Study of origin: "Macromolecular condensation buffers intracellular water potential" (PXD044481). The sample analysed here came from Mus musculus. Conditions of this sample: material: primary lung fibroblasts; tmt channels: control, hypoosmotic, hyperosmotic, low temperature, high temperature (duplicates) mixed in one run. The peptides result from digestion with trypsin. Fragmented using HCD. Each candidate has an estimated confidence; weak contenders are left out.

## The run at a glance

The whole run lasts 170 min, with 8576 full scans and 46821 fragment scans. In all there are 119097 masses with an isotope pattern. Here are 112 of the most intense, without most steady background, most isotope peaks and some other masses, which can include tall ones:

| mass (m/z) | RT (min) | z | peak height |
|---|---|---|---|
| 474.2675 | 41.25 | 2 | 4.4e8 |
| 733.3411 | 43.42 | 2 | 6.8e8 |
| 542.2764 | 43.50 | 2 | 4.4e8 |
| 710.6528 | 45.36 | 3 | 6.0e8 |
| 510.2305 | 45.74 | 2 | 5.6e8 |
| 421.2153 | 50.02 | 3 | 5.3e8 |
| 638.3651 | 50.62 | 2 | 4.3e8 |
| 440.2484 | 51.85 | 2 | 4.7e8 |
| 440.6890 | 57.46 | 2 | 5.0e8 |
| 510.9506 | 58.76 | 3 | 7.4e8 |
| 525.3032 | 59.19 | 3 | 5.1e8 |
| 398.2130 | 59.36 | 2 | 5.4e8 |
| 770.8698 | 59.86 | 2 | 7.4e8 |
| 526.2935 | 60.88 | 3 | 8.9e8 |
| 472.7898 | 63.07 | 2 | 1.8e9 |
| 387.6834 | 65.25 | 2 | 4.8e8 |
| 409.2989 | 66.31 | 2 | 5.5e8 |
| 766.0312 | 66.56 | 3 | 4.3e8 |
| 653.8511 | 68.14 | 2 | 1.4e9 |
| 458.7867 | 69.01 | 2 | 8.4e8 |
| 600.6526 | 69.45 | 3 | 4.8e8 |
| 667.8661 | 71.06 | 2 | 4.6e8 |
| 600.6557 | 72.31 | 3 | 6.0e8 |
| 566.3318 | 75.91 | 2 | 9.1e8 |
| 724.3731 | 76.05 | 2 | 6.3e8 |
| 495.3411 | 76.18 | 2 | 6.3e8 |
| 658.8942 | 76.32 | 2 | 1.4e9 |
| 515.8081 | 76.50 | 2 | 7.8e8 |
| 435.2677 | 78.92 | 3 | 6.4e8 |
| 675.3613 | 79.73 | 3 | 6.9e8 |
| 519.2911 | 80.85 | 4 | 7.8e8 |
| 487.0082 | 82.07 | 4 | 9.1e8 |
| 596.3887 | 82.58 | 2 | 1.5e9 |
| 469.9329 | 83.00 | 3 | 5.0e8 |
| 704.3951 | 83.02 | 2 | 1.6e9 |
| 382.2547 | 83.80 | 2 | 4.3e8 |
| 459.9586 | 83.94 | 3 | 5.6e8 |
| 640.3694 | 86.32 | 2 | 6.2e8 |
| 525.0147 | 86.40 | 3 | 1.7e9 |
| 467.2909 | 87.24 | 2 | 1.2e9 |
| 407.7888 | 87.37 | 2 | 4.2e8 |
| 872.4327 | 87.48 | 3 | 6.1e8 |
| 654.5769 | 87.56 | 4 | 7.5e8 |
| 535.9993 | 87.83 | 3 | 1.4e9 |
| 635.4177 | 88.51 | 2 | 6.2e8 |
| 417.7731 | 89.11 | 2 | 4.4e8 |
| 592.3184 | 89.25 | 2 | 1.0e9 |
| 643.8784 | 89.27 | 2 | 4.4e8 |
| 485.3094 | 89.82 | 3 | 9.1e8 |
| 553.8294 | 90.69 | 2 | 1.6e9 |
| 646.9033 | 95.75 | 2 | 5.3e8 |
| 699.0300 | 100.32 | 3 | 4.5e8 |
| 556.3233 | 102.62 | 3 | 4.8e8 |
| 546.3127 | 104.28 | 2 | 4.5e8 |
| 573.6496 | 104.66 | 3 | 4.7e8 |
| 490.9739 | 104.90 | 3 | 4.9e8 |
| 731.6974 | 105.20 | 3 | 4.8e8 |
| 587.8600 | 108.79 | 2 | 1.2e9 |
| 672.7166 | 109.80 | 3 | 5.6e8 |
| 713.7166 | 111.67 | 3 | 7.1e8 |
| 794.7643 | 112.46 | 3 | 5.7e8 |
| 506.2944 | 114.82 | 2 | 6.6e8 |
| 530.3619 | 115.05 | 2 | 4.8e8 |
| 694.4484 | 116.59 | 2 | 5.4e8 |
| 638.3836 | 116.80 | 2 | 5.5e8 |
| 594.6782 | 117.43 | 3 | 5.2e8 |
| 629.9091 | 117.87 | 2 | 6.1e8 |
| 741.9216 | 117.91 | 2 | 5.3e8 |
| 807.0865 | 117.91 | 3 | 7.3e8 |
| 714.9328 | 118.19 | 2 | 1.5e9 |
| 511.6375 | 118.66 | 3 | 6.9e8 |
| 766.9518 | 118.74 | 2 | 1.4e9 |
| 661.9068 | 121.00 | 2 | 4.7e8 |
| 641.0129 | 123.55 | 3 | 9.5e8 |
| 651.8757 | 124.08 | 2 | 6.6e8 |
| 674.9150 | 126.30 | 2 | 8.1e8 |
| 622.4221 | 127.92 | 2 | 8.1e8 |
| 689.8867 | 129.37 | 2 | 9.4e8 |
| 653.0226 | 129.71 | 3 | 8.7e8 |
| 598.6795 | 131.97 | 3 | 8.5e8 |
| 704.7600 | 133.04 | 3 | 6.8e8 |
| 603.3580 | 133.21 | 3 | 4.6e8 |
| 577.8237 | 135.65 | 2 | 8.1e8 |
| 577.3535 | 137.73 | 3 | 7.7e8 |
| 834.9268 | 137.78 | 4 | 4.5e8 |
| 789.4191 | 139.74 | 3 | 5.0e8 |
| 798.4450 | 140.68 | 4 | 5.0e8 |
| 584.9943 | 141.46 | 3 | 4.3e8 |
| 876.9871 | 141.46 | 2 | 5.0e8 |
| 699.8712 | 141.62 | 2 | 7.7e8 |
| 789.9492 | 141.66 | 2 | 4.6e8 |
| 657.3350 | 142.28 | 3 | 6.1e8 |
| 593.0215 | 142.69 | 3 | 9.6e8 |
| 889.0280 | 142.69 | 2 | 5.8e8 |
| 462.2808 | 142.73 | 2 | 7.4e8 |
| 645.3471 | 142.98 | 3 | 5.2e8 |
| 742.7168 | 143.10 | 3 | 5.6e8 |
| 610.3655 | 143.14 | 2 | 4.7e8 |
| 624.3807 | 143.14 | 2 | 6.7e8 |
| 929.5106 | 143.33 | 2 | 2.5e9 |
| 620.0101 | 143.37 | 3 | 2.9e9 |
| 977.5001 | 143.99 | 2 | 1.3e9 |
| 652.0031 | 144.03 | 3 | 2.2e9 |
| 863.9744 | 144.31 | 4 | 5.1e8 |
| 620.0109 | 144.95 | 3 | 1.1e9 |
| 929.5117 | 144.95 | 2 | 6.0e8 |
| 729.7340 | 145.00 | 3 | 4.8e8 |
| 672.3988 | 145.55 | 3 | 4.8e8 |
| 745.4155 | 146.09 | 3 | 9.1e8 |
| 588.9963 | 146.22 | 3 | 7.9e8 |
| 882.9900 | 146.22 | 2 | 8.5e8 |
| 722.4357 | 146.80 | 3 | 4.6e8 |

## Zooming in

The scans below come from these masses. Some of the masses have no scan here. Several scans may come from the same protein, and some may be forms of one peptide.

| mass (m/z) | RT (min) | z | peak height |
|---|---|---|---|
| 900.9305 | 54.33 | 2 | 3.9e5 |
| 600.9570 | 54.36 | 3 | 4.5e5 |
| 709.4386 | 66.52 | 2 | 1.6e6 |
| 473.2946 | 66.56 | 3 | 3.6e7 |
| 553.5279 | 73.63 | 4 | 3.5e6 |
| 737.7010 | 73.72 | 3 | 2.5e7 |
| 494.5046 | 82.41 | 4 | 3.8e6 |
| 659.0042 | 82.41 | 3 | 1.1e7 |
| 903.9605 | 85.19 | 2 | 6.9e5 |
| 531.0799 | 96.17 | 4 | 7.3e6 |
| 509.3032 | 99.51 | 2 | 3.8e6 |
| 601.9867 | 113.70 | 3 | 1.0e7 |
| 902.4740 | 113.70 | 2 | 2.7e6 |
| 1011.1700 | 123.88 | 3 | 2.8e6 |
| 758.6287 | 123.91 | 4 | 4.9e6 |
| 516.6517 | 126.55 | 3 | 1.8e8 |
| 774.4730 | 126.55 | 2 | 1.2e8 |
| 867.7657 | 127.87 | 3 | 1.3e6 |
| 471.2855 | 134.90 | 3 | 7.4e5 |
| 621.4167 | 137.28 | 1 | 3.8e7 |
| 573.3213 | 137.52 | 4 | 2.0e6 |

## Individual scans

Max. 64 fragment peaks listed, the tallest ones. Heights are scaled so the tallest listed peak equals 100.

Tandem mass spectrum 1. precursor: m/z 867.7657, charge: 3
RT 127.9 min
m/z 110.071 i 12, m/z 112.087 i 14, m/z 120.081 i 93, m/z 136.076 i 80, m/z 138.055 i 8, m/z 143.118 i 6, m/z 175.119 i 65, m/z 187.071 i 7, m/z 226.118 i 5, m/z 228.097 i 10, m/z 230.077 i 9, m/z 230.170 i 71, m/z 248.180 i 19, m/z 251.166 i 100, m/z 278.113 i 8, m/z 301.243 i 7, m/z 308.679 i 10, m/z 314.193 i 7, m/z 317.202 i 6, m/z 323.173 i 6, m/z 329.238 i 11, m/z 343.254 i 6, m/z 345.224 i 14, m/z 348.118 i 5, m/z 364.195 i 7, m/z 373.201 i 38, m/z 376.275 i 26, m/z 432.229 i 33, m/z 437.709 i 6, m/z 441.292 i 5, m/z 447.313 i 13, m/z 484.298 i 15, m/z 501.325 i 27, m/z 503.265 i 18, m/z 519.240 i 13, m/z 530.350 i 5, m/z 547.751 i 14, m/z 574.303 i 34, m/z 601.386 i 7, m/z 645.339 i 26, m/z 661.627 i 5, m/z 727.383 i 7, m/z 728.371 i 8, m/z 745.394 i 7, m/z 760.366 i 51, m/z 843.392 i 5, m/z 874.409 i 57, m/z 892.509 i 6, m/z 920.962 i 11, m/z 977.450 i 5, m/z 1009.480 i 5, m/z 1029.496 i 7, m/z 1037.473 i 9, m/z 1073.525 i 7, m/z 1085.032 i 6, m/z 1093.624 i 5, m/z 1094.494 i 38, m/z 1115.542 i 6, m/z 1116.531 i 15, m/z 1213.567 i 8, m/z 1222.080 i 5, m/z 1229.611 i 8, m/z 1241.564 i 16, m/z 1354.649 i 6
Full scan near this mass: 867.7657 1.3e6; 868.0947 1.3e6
Ion assignments:
- 175.12: y1
- 501.33: y4
- 251.17: y4++
- 308.68: y5++
- 745.39: y6
- 373.20: y6++
- 920.96: y16++
- 1085.03: y20++
- 317.20: b1
- 432.23: b2
- 503.27: b3
- 574.30: b4
- 645.34: b5
- 760.37: b6
- 874.41: b7
- 1037.47: b8
- 1094.49: b9
- 1241.56: b10
- 1354.65: b11
- 314.19: y2-NH3
- 484.30: y4-NH3
- 727.38: y6-H2O
- 728.37: y6-NH3
- 364.20: y6-H2O++
- 843.39: y7-NH3
- 1029.50: y9-NH3
- 1115.54: y10-H2O
- 1116.53: y10-NH3
- 1229.61: y11-NH3
- 1009.48: a8
- 1213.57: a10
- 187.07: DA internal
- 230.08: DN internal
- 278.11: NY internal
- 112.09: imm(R-NH3)
- 120.08: imm(F)
- 136.08: imm(Y)
- 230.17: intact tag
Peptide call: [+229.1629]-SDAAADNYGFLLSSVDEDGIRR via the M+1 peak
P(correct): 99%

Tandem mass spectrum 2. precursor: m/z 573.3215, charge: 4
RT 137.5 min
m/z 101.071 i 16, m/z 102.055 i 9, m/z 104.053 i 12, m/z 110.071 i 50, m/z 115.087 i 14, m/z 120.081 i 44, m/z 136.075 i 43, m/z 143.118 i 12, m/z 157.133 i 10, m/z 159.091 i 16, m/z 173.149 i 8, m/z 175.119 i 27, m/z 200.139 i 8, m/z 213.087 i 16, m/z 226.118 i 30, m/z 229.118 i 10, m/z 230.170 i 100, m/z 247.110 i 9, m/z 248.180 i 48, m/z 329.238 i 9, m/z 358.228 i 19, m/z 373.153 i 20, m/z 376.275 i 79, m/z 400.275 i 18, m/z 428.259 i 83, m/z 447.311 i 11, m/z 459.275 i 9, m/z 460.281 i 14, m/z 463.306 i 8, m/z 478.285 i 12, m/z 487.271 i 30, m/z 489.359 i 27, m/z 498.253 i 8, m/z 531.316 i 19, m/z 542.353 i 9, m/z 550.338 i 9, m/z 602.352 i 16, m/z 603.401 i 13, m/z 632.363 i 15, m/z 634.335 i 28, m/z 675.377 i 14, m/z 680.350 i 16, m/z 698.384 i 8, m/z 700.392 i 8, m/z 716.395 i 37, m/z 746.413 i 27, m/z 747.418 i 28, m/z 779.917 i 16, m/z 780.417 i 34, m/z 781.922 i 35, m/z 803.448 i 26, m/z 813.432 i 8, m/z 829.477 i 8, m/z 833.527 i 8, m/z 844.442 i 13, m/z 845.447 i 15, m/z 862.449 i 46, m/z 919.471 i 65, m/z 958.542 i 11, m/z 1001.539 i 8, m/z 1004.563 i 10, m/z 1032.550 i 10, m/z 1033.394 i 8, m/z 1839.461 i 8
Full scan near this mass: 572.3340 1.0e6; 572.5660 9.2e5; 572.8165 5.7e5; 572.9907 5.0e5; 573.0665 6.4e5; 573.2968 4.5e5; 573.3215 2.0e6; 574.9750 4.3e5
Ion assignments:
- 175.12: y1
- 675.38: y7
- 746.41: y8
- 329.24: b1
- 400.28: b2
- 531.32: b3
- 602.35: b4
- 716.40: b5
- 829.48: b6
- 428.26: y4-H2O
- 698.38: b5-H2O
- 101.07: imm(Q)
- 104.05: imm(M)
- 230.17: intact tag
- 747.42: y8 M+1
Peptide call: [+229.1629]-VAMANIQPQM[+15.9949]LVAGATSIAR via the M+3 peak
P(correct): 70%
Runners-up: [+229.1629]-VAMANIQP[+15.9949]QMLVAGATSIAR via the M+3 peak, 20%

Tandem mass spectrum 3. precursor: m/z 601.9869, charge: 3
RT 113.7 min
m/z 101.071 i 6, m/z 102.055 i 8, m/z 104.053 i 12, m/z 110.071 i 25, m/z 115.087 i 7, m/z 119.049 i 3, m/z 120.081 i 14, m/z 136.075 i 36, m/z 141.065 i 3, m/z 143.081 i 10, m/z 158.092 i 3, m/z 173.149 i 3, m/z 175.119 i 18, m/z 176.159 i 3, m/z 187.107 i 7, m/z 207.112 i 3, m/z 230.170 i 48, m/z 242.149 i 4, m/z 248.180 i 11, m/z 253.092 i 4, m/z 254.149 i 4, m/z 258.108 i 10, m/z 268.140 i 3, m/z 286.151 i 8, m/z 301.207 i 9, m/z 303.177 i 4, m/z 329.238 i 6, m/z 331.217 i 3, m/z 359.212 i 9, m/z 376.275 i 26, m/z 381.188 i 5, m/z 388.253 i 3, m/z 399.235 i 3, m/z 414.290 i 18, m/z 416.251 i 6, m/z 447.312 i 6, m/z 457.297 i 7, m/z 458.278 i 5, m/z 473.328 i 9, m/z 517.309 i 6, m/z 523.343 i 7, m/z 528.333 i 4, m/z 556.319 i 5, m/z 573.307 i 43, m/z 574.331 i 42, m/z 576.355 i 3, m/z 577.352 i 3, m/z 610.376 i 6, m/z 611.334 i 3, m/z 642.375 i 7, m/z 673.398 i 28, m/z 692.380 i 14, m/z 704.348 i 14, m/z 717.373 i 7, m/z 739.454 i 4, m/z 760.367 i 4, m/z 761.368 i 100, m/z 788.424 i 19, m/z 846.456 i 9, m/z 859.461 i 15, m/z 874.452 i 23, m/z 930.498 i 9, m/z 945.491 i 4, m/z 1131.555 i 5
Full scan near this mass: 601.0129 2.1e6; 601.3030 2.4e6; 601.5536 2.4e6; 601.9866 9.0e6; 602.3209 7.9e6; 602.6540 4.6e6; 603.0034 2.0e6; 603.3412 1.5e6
Ion assignments:
- 175.12: y1
- 303.18: y2
- 517.31: y4
- 574.33: y5
- 673.40: y6
- 788.42: y7
- 859.46: y8
- 930.50: y9
- 359.21: b1
- 458.28: b2
- 573.31: b3
- 704.35: b4
- 761.37: b5
- 874.45: b6
- 945.49: b7
- 1131.56: b9
- 158.09: y1-NH3
- 286.15: y2-NH3
- 399.24: y3-NH3
- 556.32: y5-H2O
- 331.22: a1
- 846.46: a6
- 115.09: AA-CO internal
- 143.08: AA internal
- 242.15: LQ internal
- 258.11: AAD internal
- 101.07: imm(Q)
- 102.06: imm(E)
- 104.05: imm(M)
- 230.17: intact tag
Peptide call: [+229.1629]-EVDMGLAADVGTLQR
P(correct): 99%

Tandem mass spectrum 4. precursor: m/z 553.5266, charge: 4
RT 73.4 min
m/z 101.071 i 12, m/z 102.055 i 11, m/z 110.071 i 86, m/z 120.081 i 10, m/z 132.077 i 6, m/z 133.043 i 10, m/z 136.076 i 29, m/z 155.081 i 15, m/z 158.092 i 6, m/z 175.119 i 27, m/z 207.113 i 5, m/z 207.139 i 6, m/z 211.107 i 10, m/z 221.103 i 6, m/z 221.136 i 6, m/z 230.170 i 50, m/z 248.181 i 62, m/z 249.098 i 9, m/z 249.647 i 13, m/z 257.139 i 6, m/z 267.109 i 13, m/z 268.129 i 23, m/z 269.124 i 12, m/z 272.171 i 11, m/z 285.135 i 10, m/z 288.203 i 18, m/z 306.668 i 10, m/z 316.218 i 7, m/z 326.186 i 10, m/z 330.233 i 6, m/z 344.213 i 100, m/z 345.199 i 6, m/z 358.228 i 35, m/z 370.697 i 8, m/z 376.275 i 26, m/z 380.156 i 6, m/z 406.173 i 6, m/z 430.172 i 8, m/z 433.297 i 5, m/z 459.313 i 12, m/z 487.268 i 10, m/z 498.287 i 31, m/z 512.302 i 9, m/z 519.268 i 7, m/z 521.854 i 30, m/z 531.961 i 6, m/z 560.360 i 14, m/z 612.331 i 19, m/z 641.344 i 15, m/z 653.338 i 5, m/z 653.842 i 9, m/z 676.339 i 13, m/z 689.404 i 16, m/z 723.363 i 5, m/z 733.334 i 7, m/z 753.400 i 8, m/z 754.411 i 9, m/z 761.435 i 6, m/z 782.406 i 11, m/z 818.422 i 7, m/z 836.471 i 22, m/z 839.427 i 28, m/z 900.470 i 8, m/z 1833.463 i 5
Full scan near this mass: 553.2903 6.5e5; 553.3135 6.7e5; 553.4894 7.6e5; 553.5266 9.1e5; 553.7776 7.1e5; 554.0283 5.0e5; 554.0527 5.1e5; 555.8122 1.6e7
Ion assignments:
- 376.28: y1
- 753.40: y4
- 900.47: y5
- 519.27: y6++
- 344.21: b1
- 498.29: b3
- 612.33: b4
- 459.31: y2-CH4SO
- 560.36: y3-CH4SO
- 689.40: y4-CH4SO
- 836.47: y5-CH4SO
- 487.27: y6-CH4SO++
- 723.36: b5-NH3
- 316.22: a1
- 269.12: PGN internal
- 430.17: YEH internal
- 101.07: imm(Q)
- 102.06: imm(E)
- 110.07: imm(H)
- 120.08: imm(F)
- 136.08: imm(Y)
- 230.17: intact tag
Peptide call: [+229.1629]-NPGNQAAYEHFETM[+15.9949]K[+229.1629]
P(correct): 99%

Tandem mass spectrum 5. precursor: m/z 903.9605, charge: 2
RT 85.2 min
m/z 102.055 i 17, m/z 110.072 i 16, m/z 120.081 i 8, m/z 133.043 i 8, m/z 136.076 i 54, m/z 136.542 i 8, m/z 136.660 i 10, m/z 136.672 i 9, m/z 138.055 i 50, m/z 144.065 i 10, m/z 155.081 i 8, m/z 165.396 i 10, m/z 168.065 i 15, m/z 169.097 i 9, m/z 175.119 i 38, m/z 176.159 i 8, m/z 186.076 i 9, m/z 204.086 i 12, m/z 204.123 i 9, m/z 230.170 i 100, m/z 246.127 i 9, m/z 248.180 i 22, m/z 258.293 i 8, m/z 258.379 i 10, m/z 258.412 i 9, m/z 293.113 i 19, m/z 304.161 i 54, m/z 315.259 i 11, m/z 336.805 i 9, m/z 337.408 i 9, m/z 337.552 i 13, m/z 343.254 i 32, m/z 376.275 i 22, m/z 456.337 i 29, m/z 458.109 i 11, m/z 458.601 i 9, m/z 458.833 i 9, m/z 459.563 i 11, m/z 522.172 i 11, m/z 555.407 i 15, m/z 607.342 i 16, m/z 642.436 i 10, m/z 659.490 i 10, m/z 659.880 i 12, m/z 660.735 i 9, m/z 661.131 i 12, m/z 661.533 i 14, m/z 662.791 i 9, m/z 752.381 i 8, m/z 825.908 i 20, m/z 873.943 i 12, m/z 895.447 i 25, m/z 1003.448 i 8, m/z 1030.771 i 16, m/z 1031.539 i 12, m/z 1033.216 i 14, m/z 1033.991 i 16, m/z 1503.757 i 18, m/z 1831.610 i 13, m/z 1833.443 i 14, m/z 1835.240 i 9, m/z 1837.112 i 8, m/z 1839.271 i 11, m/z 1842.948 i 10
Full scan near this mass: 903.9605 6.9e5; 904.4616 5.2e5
Ion assignments:
- 175.12: y1
- 304.16: y2
- 343.25: b1
- 456.34: b2
- 555.41: b3
- 642.44: b4
- 1503.76: b11
- 752.38: b11++
- 315.26: a1
- 895.45: precursor-NH3++
- 102.06: imm(E)
- 133.04: imm(C(cam))
- 230.17: intact tag
Peptide call: [+229.1629]-LLVSMC[+57.0215]QGNRDER
P(correct): 99%

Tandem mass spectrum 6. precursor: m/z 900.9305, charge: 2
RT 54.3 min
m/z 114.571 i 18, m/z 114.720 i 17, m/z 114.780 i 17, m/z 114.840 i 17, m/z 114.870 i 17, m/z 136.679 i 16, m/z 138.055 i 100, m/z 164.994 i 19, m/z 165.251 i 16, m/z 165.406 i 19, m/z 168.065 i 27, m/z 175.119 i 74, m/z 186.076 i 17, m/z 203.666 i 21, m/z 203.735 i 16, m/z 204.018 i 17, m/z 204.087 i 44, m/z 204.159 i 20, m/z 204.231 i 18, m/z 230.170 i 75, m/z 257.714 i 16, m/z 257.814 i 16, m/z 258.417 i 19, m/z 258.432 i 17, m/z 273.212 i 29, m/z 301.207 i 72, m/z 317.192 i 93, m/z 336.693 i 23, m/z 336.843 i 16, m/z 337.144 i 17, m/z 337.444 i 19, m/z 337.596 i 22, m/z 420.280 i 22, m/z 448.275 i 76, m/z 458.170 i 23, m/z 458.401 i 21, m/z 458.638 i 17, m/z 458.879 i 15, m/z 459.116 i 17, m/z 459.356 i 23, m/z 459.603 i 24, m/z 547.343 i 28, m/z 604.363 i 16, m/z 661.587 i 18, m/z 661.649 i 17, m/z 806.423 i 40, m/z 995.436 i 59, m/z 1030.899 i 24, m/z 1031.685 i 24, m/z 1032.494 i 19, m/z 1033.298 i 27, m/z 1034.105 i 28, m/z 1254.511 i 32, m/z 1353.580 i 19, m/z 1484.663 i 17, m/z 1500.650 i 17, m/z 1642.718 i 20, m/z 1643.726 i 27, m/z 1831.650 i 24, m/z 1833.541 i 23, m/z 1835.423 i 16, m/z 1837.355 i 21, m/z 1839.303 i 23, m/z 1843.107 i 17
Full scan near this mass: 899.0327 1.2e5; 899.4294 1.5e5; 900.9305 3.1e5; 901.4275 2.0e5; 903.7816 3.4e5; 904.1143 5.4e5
Ion assignments:
- 175.12: y1
- 317.19: y3
- 995.44: y11
- 1254.51: y14
- 1353.58: y15
- 1500.65: y16
- 301.21: b1
- 448.28: b2
- 547.34: b3
- 604.36: b4
- 806.42: b6
- 1484.66: b14
- 273.21: a1
- 420.28: a2
- 230.17: intact tag
Peptide call: [+229.1629]-AFVGSDSGSSSTGDAAR
P(correct): 90%

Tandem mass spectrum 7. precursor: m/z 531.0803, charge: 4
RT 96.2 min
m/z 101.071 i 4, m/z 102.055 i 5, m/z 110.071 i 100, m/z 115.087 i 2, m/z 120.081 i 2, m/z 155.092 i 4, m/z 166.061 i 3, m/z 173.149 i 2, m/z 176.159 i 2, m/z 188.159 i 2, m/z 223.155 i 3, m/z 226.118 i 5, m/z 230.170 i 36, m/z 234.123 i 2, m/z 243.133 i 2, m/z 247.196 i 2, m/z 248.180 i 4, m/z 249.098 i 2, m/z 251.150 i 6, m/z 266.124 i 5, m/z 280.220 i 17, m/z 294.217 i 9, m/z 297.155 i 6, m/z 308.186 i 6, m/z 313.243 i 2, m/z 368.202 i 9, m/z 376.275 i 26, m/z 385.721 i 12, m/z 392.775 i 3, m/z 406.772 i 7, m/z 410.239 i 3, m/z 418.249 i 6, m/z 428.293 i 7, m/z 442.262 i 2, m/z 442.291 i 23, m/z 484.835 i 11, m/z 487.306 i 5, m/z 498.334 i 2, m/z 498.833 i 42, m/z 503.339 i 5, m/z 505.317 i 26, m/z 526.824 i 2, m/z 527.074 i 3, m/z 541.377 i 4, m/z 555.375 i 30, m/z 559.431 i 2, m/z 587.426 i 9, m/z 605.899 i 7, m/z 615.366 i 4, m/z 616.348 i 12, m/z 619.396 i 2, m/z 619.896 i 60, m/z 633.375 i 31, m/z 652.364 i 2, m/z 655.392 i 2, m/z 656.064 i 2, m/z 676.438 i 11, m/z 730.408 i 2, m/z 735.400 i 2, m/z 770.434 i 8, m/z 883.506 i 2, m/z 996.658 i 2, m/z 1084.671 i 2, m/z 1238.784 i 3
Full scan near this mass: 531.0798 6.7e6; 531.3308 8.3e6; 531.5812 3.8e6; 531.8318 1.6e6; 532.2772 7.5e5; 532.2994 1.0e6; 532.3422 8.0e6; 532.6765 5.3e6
Ion assignments:
- 376.28: y1
- 505.32: y2
- 633.38: y3
- 770.43: y4
- 385.72: y4++
- 442.26: y5++
- 655.39: y9++
- 587.43: b1
- 294.22: b1++
- 406.77: b3++
- 442.29: b4++
- 996.66: b5
- 498.83: b5++
- 555.38: b6++
- 1238.78: b7
- 619.90: b7++
- 676.44: b8++
- 487.31: y2-H2O
- 615.37: y3-H2O
- 616.35: y3-NH3
- 308.19: y3-H2O++
- 559.43: a1
- 526.82: precursor-NH3++++
- 223.16: LH-CO internal
- 226.12: PQ internal
- 243.13: LE internal
- 251.15: LH internal
- 266.12: HQ internal
- 297.16: PQA internal
- 410.24: PQAL internal
- 652.36: PQALLE internal
- 101.07: imm(Q)
- 102.06: imm(E)
- 110.07: imm(H)
- 230.17: intact tag
- 527.07: precursor-NH3++++ M+1
Peptide call: [+229.1629]-K[+229.1629]PQALLELHQEK[+229.1629]
P(correct): 99%

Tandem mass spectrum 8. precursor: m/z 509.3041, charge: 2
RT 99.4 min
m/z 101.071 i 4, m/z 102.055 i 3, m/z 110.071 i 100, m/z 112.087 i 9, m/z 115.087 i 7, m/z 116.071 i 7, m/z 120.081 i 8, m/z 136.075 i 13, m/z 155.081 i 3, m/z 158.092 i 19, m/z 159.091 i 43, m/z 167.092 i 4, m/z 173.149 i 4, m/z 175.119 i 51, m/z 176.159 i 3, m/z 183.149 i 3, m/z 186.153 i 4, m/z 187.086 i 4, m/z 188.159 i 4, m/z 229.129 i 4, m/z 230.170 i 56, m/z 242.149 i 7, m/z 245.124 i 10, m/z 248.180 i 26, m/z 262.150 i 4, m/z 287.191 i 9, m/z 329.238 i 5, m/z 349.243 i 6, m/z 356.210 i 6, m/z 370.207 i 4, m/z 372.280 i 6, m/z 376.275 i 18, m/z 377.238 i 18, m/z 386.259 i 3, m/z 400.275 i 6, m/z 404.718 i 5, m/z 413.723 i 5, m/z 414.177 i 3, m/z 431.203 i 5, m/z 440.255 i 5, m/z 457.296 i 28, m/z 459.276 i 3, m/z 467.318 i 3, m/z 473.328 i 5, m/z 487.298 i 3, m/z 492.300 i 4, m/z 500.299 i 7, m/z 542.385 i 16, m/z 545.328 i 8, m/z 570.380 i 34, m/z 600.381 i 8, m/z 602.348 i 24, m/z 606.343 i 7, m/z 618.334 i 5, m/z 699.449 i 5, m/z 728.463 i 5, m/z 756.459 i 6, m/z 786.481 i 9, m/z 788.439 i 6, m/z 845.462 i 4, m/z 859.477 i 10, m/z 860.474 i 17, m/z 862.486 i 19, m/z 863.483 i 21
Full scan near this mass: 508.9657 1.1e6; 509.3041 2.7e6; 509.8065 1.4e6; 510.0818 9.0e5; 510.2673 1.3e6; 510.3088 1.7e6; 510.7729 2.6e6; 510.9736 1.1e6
Ion assignments:
- 175.12: y1
- 262.15: y2
- 618.33: y5
- 287.19: b1
- 400.28: b2
- 457.30: b3
- 570.38: b4
- 756.46: b5
- 158.09: y1-NH3
- 245.12: y2-NH3
- 431.20: y3-NH3
- 372.28: a2
- 542.39: a4
- 728.46: a5
- 500.30: precursor-H2O++
- 112.09: imm(R-NH3)
- 159.09: imm(W)
- 230.17: intact tag
Peptide call: [+229.1629]-GIGLWSR
P(correct): 99%

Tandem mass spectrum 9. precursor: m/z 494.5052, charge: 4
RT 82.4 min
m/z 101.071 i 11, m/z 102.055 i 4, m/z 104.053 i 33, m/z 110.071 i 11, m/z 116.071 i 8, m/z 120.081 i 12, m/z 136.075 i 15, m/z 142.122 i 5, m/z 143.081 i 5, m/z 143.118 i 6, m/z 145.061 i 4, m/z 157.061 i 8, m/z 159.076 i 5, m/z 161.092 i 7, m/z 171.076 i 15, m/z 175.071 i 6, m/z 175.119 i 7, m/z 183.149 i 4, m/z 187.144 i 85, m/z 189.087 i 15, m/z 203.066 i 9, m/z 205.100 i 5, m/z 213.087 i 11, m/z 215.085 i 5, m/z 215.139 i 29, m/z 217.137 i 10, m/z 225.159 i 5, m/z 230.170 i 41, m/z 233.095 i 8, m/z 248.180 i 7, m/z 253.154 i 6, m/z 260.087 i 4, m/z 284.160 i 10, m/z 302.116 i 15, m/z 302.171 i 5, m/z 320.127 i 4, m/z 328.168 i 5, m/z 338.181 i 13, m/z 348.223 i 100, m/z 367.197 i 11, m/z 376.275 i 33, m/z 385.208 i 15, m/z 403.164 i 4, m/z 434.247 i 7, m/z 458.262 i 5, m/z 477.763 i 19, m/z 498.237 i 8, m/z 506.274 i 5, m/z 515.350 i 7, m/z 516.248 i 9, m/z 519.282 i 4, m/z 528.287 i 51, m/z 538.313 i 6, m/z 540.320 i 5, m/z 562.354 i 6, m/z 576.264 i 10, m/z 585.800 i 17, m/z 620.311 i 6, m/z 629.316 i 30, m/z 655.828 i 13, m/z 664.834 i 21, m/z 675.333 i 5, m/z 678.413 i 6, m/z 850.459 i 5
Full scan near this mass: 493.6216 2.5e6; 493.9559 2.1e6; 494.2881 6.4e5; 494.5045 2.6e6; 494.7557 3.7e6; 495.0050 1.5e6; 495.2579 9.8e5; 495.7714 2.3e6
Ion assignments:
- 376.28: y1
- 348.22: y3++
- 434.25: y5++
- 477.76: y6++
- 528.29: y7++
- 585.80: y8++
- 629.32: y9++
- 664.83: y10++
- 215.14: b2
- 302.17: b3
- 515.35: y2-NH3
- 678.41: y3-NH3
- 850.46: y5-NH3
- 519.28: y7-H2O++
- 620.31: y9-H2O++
- 655.83: y10-H2O++
- 284.16: b3-H2O
- 385.21: b4-H2O
- 516.25: b5-H2O
- 187.14: a2
- 145.06: SG internal
- 159.08: AS internal
- 161.09: ST-CO internal
- 171.08: ST-H2O internal
- 175.07: SD-CO internal
- 189.09: ST internal
- 203.07: SD internal
- 205.10: TM-CO internal
- 215.09: TM-H2O internal
- 233.10: TM internal
- 260.09: SGD internal
- 302.12: STM-H2O internal
- 320.13: STM internal
- 104.05: imm(M)
- 136.08: imm(Y)
- 230.17: intact tag
Peptide call: TLSTMIASDTSGDYRK[+229.1629]
P(correct): 99%

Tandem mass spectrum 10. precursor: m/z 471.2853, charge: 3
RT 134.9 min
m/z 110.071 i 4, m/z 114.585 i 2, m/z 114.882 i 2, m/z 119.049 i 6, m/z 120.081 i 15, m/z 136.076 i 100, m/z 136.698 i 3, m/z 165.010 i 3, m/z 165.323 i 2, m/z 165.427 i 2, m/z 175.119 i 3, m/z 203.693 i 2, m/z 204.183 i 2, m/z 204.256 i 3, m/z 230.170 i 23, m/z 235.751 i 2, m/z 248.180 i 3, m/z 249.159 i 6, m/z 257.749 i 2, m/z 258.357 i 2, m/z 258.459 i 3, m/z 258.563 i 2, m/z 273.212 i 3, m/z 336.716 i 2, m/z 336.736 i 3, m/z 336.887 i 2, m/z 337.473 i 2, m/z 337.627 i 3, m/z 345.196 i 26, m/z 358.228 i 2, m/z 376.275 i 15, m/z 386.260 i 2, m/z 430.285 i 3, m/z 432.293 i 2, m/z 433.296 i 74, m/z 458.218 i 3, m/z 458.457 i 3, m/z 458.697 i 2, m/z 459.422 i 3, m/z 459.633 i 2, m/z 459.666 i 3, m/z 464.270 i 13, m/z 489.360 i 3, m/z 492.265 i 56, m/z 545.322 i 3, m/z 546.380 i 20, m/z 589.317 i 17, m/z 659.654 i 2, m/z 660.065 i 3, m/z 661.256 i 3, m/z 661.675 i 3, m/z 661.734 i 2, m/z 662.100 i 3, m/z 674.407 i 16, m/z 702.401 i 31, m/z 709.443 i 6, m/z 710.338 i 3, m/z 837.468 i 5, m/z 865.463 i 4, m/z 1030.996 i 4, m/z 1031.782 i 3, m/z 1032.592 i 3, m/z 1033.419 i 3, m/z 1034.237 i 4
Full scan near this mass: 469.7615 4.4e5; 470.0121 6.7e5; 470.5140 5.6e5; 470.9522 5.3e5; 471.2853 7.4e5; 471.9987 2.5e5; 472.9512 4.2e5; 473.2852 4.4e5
Ion assignments:
- 376.28: y1
- 433.30: y2
- 546.38: y3
- 709.44: y4
- 345.20: b1
- 492.27: b2
- 589.32: b3
- 702.40: b4
- 865.46: b5
- 464.27: a2
- 674.41: a4
- 837.47: a5
- 120.08: imm(F)
- 136.08: imm(Y)
- 230.17: intact tag
Peptide call: [+229.1629]-DFPLYLGK[+229.1629] via the M+1 peak
P(correct): 99%

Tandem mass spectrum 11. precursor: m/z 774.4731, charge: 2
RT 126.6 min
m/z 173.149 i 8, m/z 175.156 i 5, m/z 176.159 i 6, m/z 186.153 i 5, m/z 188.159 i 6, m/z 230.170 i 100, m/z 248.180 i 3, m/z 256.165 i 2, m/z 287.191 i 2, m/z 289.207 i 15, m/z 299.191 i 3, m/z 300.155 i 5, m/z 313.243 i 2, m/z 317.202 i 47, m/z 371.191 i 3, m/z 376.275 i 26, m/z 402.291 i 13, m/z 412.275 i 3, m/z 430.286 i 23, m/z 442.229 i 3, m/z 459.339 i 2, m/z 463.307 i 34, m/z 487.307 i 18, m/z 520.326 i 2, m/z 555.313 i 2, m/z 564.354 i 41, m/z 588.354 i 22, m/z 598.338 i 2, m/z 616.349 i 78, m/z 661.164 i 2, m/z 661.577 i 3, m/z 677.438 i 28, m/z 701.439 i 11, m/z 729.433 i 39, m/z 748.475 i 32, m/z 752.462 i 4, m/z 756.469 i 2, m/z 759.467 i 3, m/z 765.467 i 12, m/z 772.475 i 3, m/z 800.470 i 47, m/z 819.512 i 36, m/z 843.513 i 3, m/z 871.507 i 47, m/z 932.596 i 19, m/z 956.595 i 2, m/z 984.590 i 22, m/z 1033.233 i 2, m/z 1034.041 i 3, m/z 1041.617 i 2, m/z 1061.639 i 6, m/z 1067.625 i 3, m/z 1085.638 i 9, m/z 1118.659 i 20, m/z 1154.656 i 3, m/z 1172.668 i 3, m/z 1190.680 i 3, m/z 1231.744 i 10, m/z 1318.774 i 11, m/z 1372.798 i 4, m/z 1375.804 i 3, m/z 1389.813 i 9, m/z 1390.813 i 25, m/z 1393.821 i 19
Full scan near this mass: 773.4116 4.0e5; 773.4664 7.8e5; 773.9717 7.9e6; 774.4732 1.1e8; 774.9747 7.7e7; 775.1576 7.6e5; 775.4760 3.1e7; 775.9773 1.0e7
Ion assignments:
- 376.28: y1
- 463.31: y2
- 564.35: y3
- 677.44: y4
- 748.48: y5
- 819.51: y6
- 932.60: y7
- 1061.64: y8
- 1118.66: y9
- 1231.74: y10
- 317.20: b1
- 430.29: b2
- 487.31: b3
- 616.35: b4
- 729.43: b5
- 800.47: b6
- 871.51: b7
- 984.59: b8
- 1085.64: b9
- 1172.67: b10
- 412.28: b2-H2O
- 598.34: b4-H2O
- 1067.63: b9-H2O
- 1154.66: b10-H2O
- 289.21: a1
- 402.29: a2
- 588.35: a4
- 701.44: a5
- 772.48: a6
- 843.51: a7
- 956.60: a8
- 765.47: precursor-H2O++
- 256.17: IAA internal
- 300.16: LGE internal
- 371.19: GEIA internal
- 230.17: intact tag
Peptide call: [+229.1629]-SLGEIAALTSK[+229.1629]
P(correct): 99%

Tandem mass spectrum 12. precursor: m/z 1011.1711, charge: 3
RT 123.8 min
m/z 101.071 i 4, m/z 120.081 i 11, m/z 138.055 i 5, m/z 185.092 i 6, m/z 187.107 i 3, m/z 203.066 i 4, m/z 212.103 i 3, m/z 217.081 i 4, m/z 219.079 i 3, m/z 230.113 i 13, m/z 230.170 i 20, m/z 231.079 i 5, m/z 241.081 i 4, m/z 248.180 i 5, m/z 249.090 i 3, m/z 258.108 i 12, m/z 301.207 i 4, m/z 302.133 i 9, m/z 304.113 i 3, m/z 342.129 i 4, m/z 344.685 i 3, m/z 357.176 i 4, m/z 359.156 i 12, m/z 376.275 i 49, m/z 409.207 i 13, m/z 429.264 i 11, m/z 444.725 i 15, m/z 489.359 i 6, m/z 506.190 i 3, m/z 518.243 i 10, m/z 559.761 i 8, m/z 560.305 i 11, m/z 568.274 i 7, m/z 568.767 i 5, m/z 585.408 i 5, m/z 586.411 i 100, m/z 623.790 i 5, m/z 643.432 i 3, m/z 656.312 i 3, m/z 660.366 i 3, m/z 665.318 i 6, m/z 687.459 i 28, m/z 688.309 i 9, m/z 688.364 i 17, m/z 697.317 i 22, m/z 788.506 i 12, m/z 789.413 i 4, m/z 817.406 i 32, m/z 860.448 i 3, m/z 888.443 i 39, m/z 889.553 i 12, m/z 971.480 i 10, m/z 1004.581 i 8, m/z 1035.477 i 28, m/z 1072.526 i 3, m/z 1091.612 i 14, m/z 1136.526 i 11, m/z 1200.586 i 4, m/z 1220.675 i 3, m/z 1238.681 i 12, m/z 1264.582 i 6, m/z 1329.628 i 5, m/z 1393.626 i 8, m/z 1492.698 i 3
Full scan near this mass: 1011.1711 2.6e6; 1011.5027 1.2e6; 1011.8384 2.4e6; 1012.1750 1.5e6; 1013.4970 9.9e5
Ion assignments:
- 376.28: y1
- 489.36: y2
- 586.41: y3
- 687.46: y4
- 788.51: y5
- 889.55: y6
- 1004.58: y7
- 1091.61: y8
- 1238.68: y9
- 1072.53: y17++
- 301.21: b1
- 429.26: b2
- 560.31: b3
- 688.36: b4
- 817.41: b5
- 888.44: b6
- 1035.48: b7
- 1136.53: b8
- 1264.58: b9
- 1393.63: b10
- 1492.70: b11
- 1220.68: y9-H2O
- 660.37: y10-H2O++
- 971.48: b7-CH4SO
- 1200.59: b9-CH4SO
- 1329.63: b10-CH4SO
- 789.41: a5
- 860.45: a6
- 187.11: VS internal
- 203.07: SD internal
- 212.10: TQ-H2O internal
- 217.08: DT internal
- 219.08: AM[+15.9949] internal
- 230.11: TQ internal
- 231.08: M[+15.9949]T-H2O internal
- 249.09: M[+15.9949]T internal
- 258.11: QE internal
- 302.13: VSD internal
- 304.11: SDT internal
- 357.18: QEV internal
- 359.16: TQE internal
- 506.19: M[+15.9949]TQE internal
- 101.07: imm(Q)
- 120.08: imm(F)
- 230.17: intact tag
Peptide call: [+229.1629]-AQMQEAM[+15.9949]TQEVSDVFSDTTTPIK[+229.1629]
P(correct): 99%

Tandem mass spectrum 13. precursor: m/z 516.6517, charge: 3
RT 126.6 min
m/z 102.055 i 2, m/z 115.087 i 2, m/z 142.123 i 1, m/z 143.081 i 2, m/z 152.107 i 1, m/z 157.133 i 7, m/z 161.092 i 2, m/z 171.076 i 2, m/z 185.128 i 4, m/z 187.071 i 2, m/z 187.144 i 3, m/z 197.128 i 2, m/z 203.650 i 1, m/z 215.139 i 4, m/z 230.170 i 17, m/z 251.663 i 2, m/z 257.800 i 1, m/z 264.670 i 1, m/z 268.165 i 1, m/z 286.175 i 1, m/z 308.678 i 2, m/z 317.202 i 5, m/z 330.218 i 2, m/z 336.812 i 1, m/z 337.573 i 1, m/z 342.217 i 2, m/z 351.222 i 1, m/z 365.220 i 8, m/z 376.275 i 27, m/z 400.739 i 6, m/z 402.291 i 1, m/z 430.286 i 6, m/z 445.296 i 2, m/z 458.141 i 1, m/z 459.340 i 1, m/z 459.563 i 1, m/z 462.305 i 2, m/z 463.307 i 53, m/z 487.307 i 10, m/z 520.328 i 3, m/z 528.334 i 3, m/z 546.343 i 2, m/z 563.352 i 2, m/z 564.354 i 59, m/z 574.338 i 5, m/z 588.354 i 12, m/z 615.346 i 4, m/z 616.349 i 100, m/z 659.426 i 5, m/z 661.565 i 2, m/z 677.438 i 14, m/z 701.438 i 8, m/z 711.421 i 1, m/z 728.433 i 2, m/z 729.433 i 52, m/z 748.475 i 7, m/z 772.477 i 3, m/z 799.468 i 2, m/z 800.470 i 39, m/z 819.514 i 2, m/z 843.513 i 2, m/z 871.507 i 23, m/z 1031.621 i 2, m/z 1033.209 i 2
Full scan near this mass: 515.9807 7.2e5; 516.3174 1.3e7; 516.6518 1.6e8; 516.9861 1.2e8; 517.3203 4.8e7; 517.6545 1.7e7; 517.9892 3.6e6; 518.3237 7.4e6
Same neutral mass as scan 11, in a different charge state and at about the same time. Recurring here: scan 11's b6, b7, y1, y2, y3, y4, y5 and y6.
Ion assignments:
- 376.28: y1
- 463.31: y2
- 564.35: y3
- 677.44: y4
- 748.48: y5
- 819.51: y6
- 317.20: b1
- 430.29: b2
- 487.31: b3
- 616.35: b4
- 729.43: b5
- 800.47: b6
- 871.51: b7
- 445.30: y2-H2O
- 546.34: y3-H2O
- 659.43: y4-H2O
- 330.22: y4-H2O++
- 711.42: b5-H2O
- 402.29: a2
- 588.35: a4
- 701.44: a5
- 772.48: a6
- 843.51: a7
- 115.09: AA-CO internal
- 143.08: AA internal
- 157.13: IA-CO internal
- 185.13: IA internal
- 187.07: GE internal
- 187.14: LT-CO internal
- 197.13: LT-H2O internal
- 215.14: LT internal
- 268.17: ALT-H2O internal
- 286.18: ALT internal
- 102.06: imm(E)
- 230.17: intact tag
Peptide call: [+229.1629]-SLGEIAALTSK[+229.1629]
P(correct): 99%

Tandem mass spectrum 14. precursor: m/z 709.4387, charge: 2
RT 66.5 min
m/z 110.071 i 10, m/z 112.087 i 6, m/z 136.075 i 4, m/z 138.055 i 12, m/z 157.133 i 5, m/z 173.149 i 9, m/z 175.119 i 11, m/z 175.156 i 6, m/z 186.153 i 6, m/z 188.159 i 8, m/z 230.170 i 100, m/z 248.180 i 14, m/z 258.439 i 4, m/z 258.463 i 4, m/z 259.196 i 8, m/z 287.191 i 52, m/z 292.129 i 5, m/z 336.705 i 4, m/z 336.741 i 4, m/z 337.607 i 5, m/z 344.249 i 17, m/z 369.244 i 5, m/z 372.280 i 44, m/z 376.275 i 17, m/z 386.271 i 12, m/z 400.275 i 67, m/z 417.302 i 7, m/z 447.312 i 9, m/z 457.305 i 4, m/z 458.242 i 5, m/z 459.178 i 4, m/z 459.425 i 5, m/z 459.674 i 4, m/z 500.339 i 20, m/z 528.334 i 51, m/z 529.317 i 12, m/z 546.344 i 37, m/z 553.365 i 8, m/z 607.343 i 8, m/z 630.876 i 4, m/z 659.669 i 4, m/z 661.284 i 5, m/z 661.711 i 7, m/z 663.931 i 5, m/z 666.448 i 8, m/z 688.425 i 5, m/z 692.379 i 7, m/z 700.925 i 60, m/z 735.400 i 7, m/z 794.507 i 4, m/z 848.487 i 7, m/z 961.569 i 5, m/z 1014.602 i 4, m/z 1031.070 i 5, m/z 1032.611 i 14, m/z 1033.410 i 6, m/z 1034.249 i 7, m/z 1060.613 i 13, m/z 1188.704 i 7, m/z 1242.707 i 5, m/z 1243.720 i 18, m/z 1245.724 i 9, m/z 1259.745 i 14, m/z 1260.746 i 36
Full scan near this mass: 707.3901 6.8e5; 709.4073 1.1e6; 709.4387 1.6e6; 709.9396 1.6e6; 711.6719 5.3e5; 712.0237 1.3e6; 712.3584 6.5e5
Ion assignments:
- 376.28: y1
- 447.31: y2
- 607.34: y3
- 735.40: y4
- 848.49: y5
- 961.57: y6
- 1032.61: y7
- 386.27: b1
- 457.31: b2
- 553.37: b3-NH3
- 666.45: b4-NH3
- 794.51: b5-NH3
- 700.93: precursor-NH3++
- 112.09: imm(R-NH3)
- 230.17: intact tag
Peptide call: [+229.1629]-RALIQC[+57.0215]AK[+229.1629]
P(correct): 99%

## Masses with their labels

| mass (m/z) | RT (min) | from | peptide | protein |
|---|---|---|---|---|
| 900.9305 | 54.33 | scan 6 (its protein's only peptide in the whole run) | [+229.1629]-AFVGSDSGSSSTGDAAR | Tiam1 (rests on one peptide) |
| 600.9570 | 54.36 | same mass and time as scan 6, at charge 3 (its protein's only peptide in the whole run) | [+229.1629]-AFVGSDSGSSSTGDAAR | Tiam1 (rests on one peptide) |
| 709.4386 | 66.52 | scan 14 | [+229.1629]-RALIQC[+57.0215]AK[+229.1629] | Vcl |
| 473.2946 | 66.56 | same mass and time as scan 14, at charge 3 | [+229.1629]-RALIQC[+57.0215]AK[+229.1629] | Vcl |
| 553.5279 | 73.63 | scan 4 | [+229.1629]-NPGNQAAYEHFETM[+15.9949]K[+229.1629] | Vcl |
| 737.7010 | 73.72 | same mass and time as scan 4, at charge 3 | [+229.1629]-NPGNQAAYEHFETM[+15.9949]K[+229.1629] | Vcl |
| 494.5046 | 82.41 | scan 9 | TLSTMIASDTSGDYRK[+229.1629] | Anxa7 |
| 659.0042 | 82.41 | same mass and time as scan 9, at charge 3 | TLSTMIASDTSGDYRK[+229.1629] | Anxa7 |
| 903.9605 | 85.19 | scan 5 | [+229.1629]-LLVSMC[+57.0215]QGNRDER | Anxa7 |
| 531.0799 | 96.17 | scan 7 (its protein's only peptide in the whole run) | [+229.1629]-K[+229.1629]PQALLELHQEK[+229.1629] | Slu7 (rests on one peptide) |
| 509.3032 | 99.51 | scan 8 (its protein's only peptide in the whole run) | [+229.1629]-GIGLWSR | Mdc1 (rests on one peptide) |
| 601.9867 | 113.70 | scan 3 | [+229.1629]-EVDMGLAADVGTLQR | Ech1 |
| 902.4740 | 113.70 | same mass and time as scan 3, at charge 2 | [+229.1629]-EVDMGLAADVGTLQR | Ech1 |
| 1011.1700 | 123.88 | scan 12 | [+229.1629]-AQMQEAM[+15.9949]TQEVSDVFSDTTTPIK[+229.1629] | Vcl |
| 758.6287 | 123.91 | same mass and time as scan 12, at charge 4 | [+229.1629]-AQMQEAM[+15.9949]TQEVSDVFSDTTTPIK[+229.1629] | Vcl |
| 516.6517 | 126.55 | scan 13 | [+229.1629]-SLGEIAALTSK[+229.1629] | Vcl |
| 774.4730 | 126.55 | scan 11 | [+229.1629]-SLGEIAALTSK[+229.1629] | Vcl |
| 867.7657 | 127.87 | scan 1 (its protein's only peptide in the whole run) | [+229.1629]-SDAAADNYGFLLSSVDEDGIRR via the M+1 peak | Tiam1 (rests on one peptide) |
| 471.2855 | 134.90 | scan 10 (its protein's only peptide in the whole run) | [+229.1629]-DFPLYLGK[+229.1629] via the M+1 peak | Mdc1 (rests on one peptide) |
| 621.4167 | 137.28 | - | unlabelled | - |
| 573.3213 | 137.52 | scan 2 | [+229.1629]-VAMANIQPQM[+15.9949]LVAGATSIAR via the M+3 peak (site uncertain) | Vcl |

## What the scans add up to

- Scans 1 and 6: 2 peptides of T cell lymphoma invasion and metastasis 1 (Tiam1, G3UWG2). These scans cover residues 364-380 and 851-872 of its 1591 residues.
- Scans 2, 4, 11, 12, 13 and 14: 5 peptides of Vinculin (Vcl, Q64727). These scans cover residues 434-444, 585-607, 685-699, 739-758 and 945-952 of its 1066 residues.
- Scans 5 and 9: 2 peptides of Annexin A7 (Anxa7, Q07076). These scans cover residues 297-309 and 440-455 of its 463 residues.
- Scans 8 and 10: 2 peptides of Mediator of DNA damage checkpoint protein 1 (Mdc1, Q5PSV9). These scans cover residues 46-53 and 410-416 of its 1707 residues.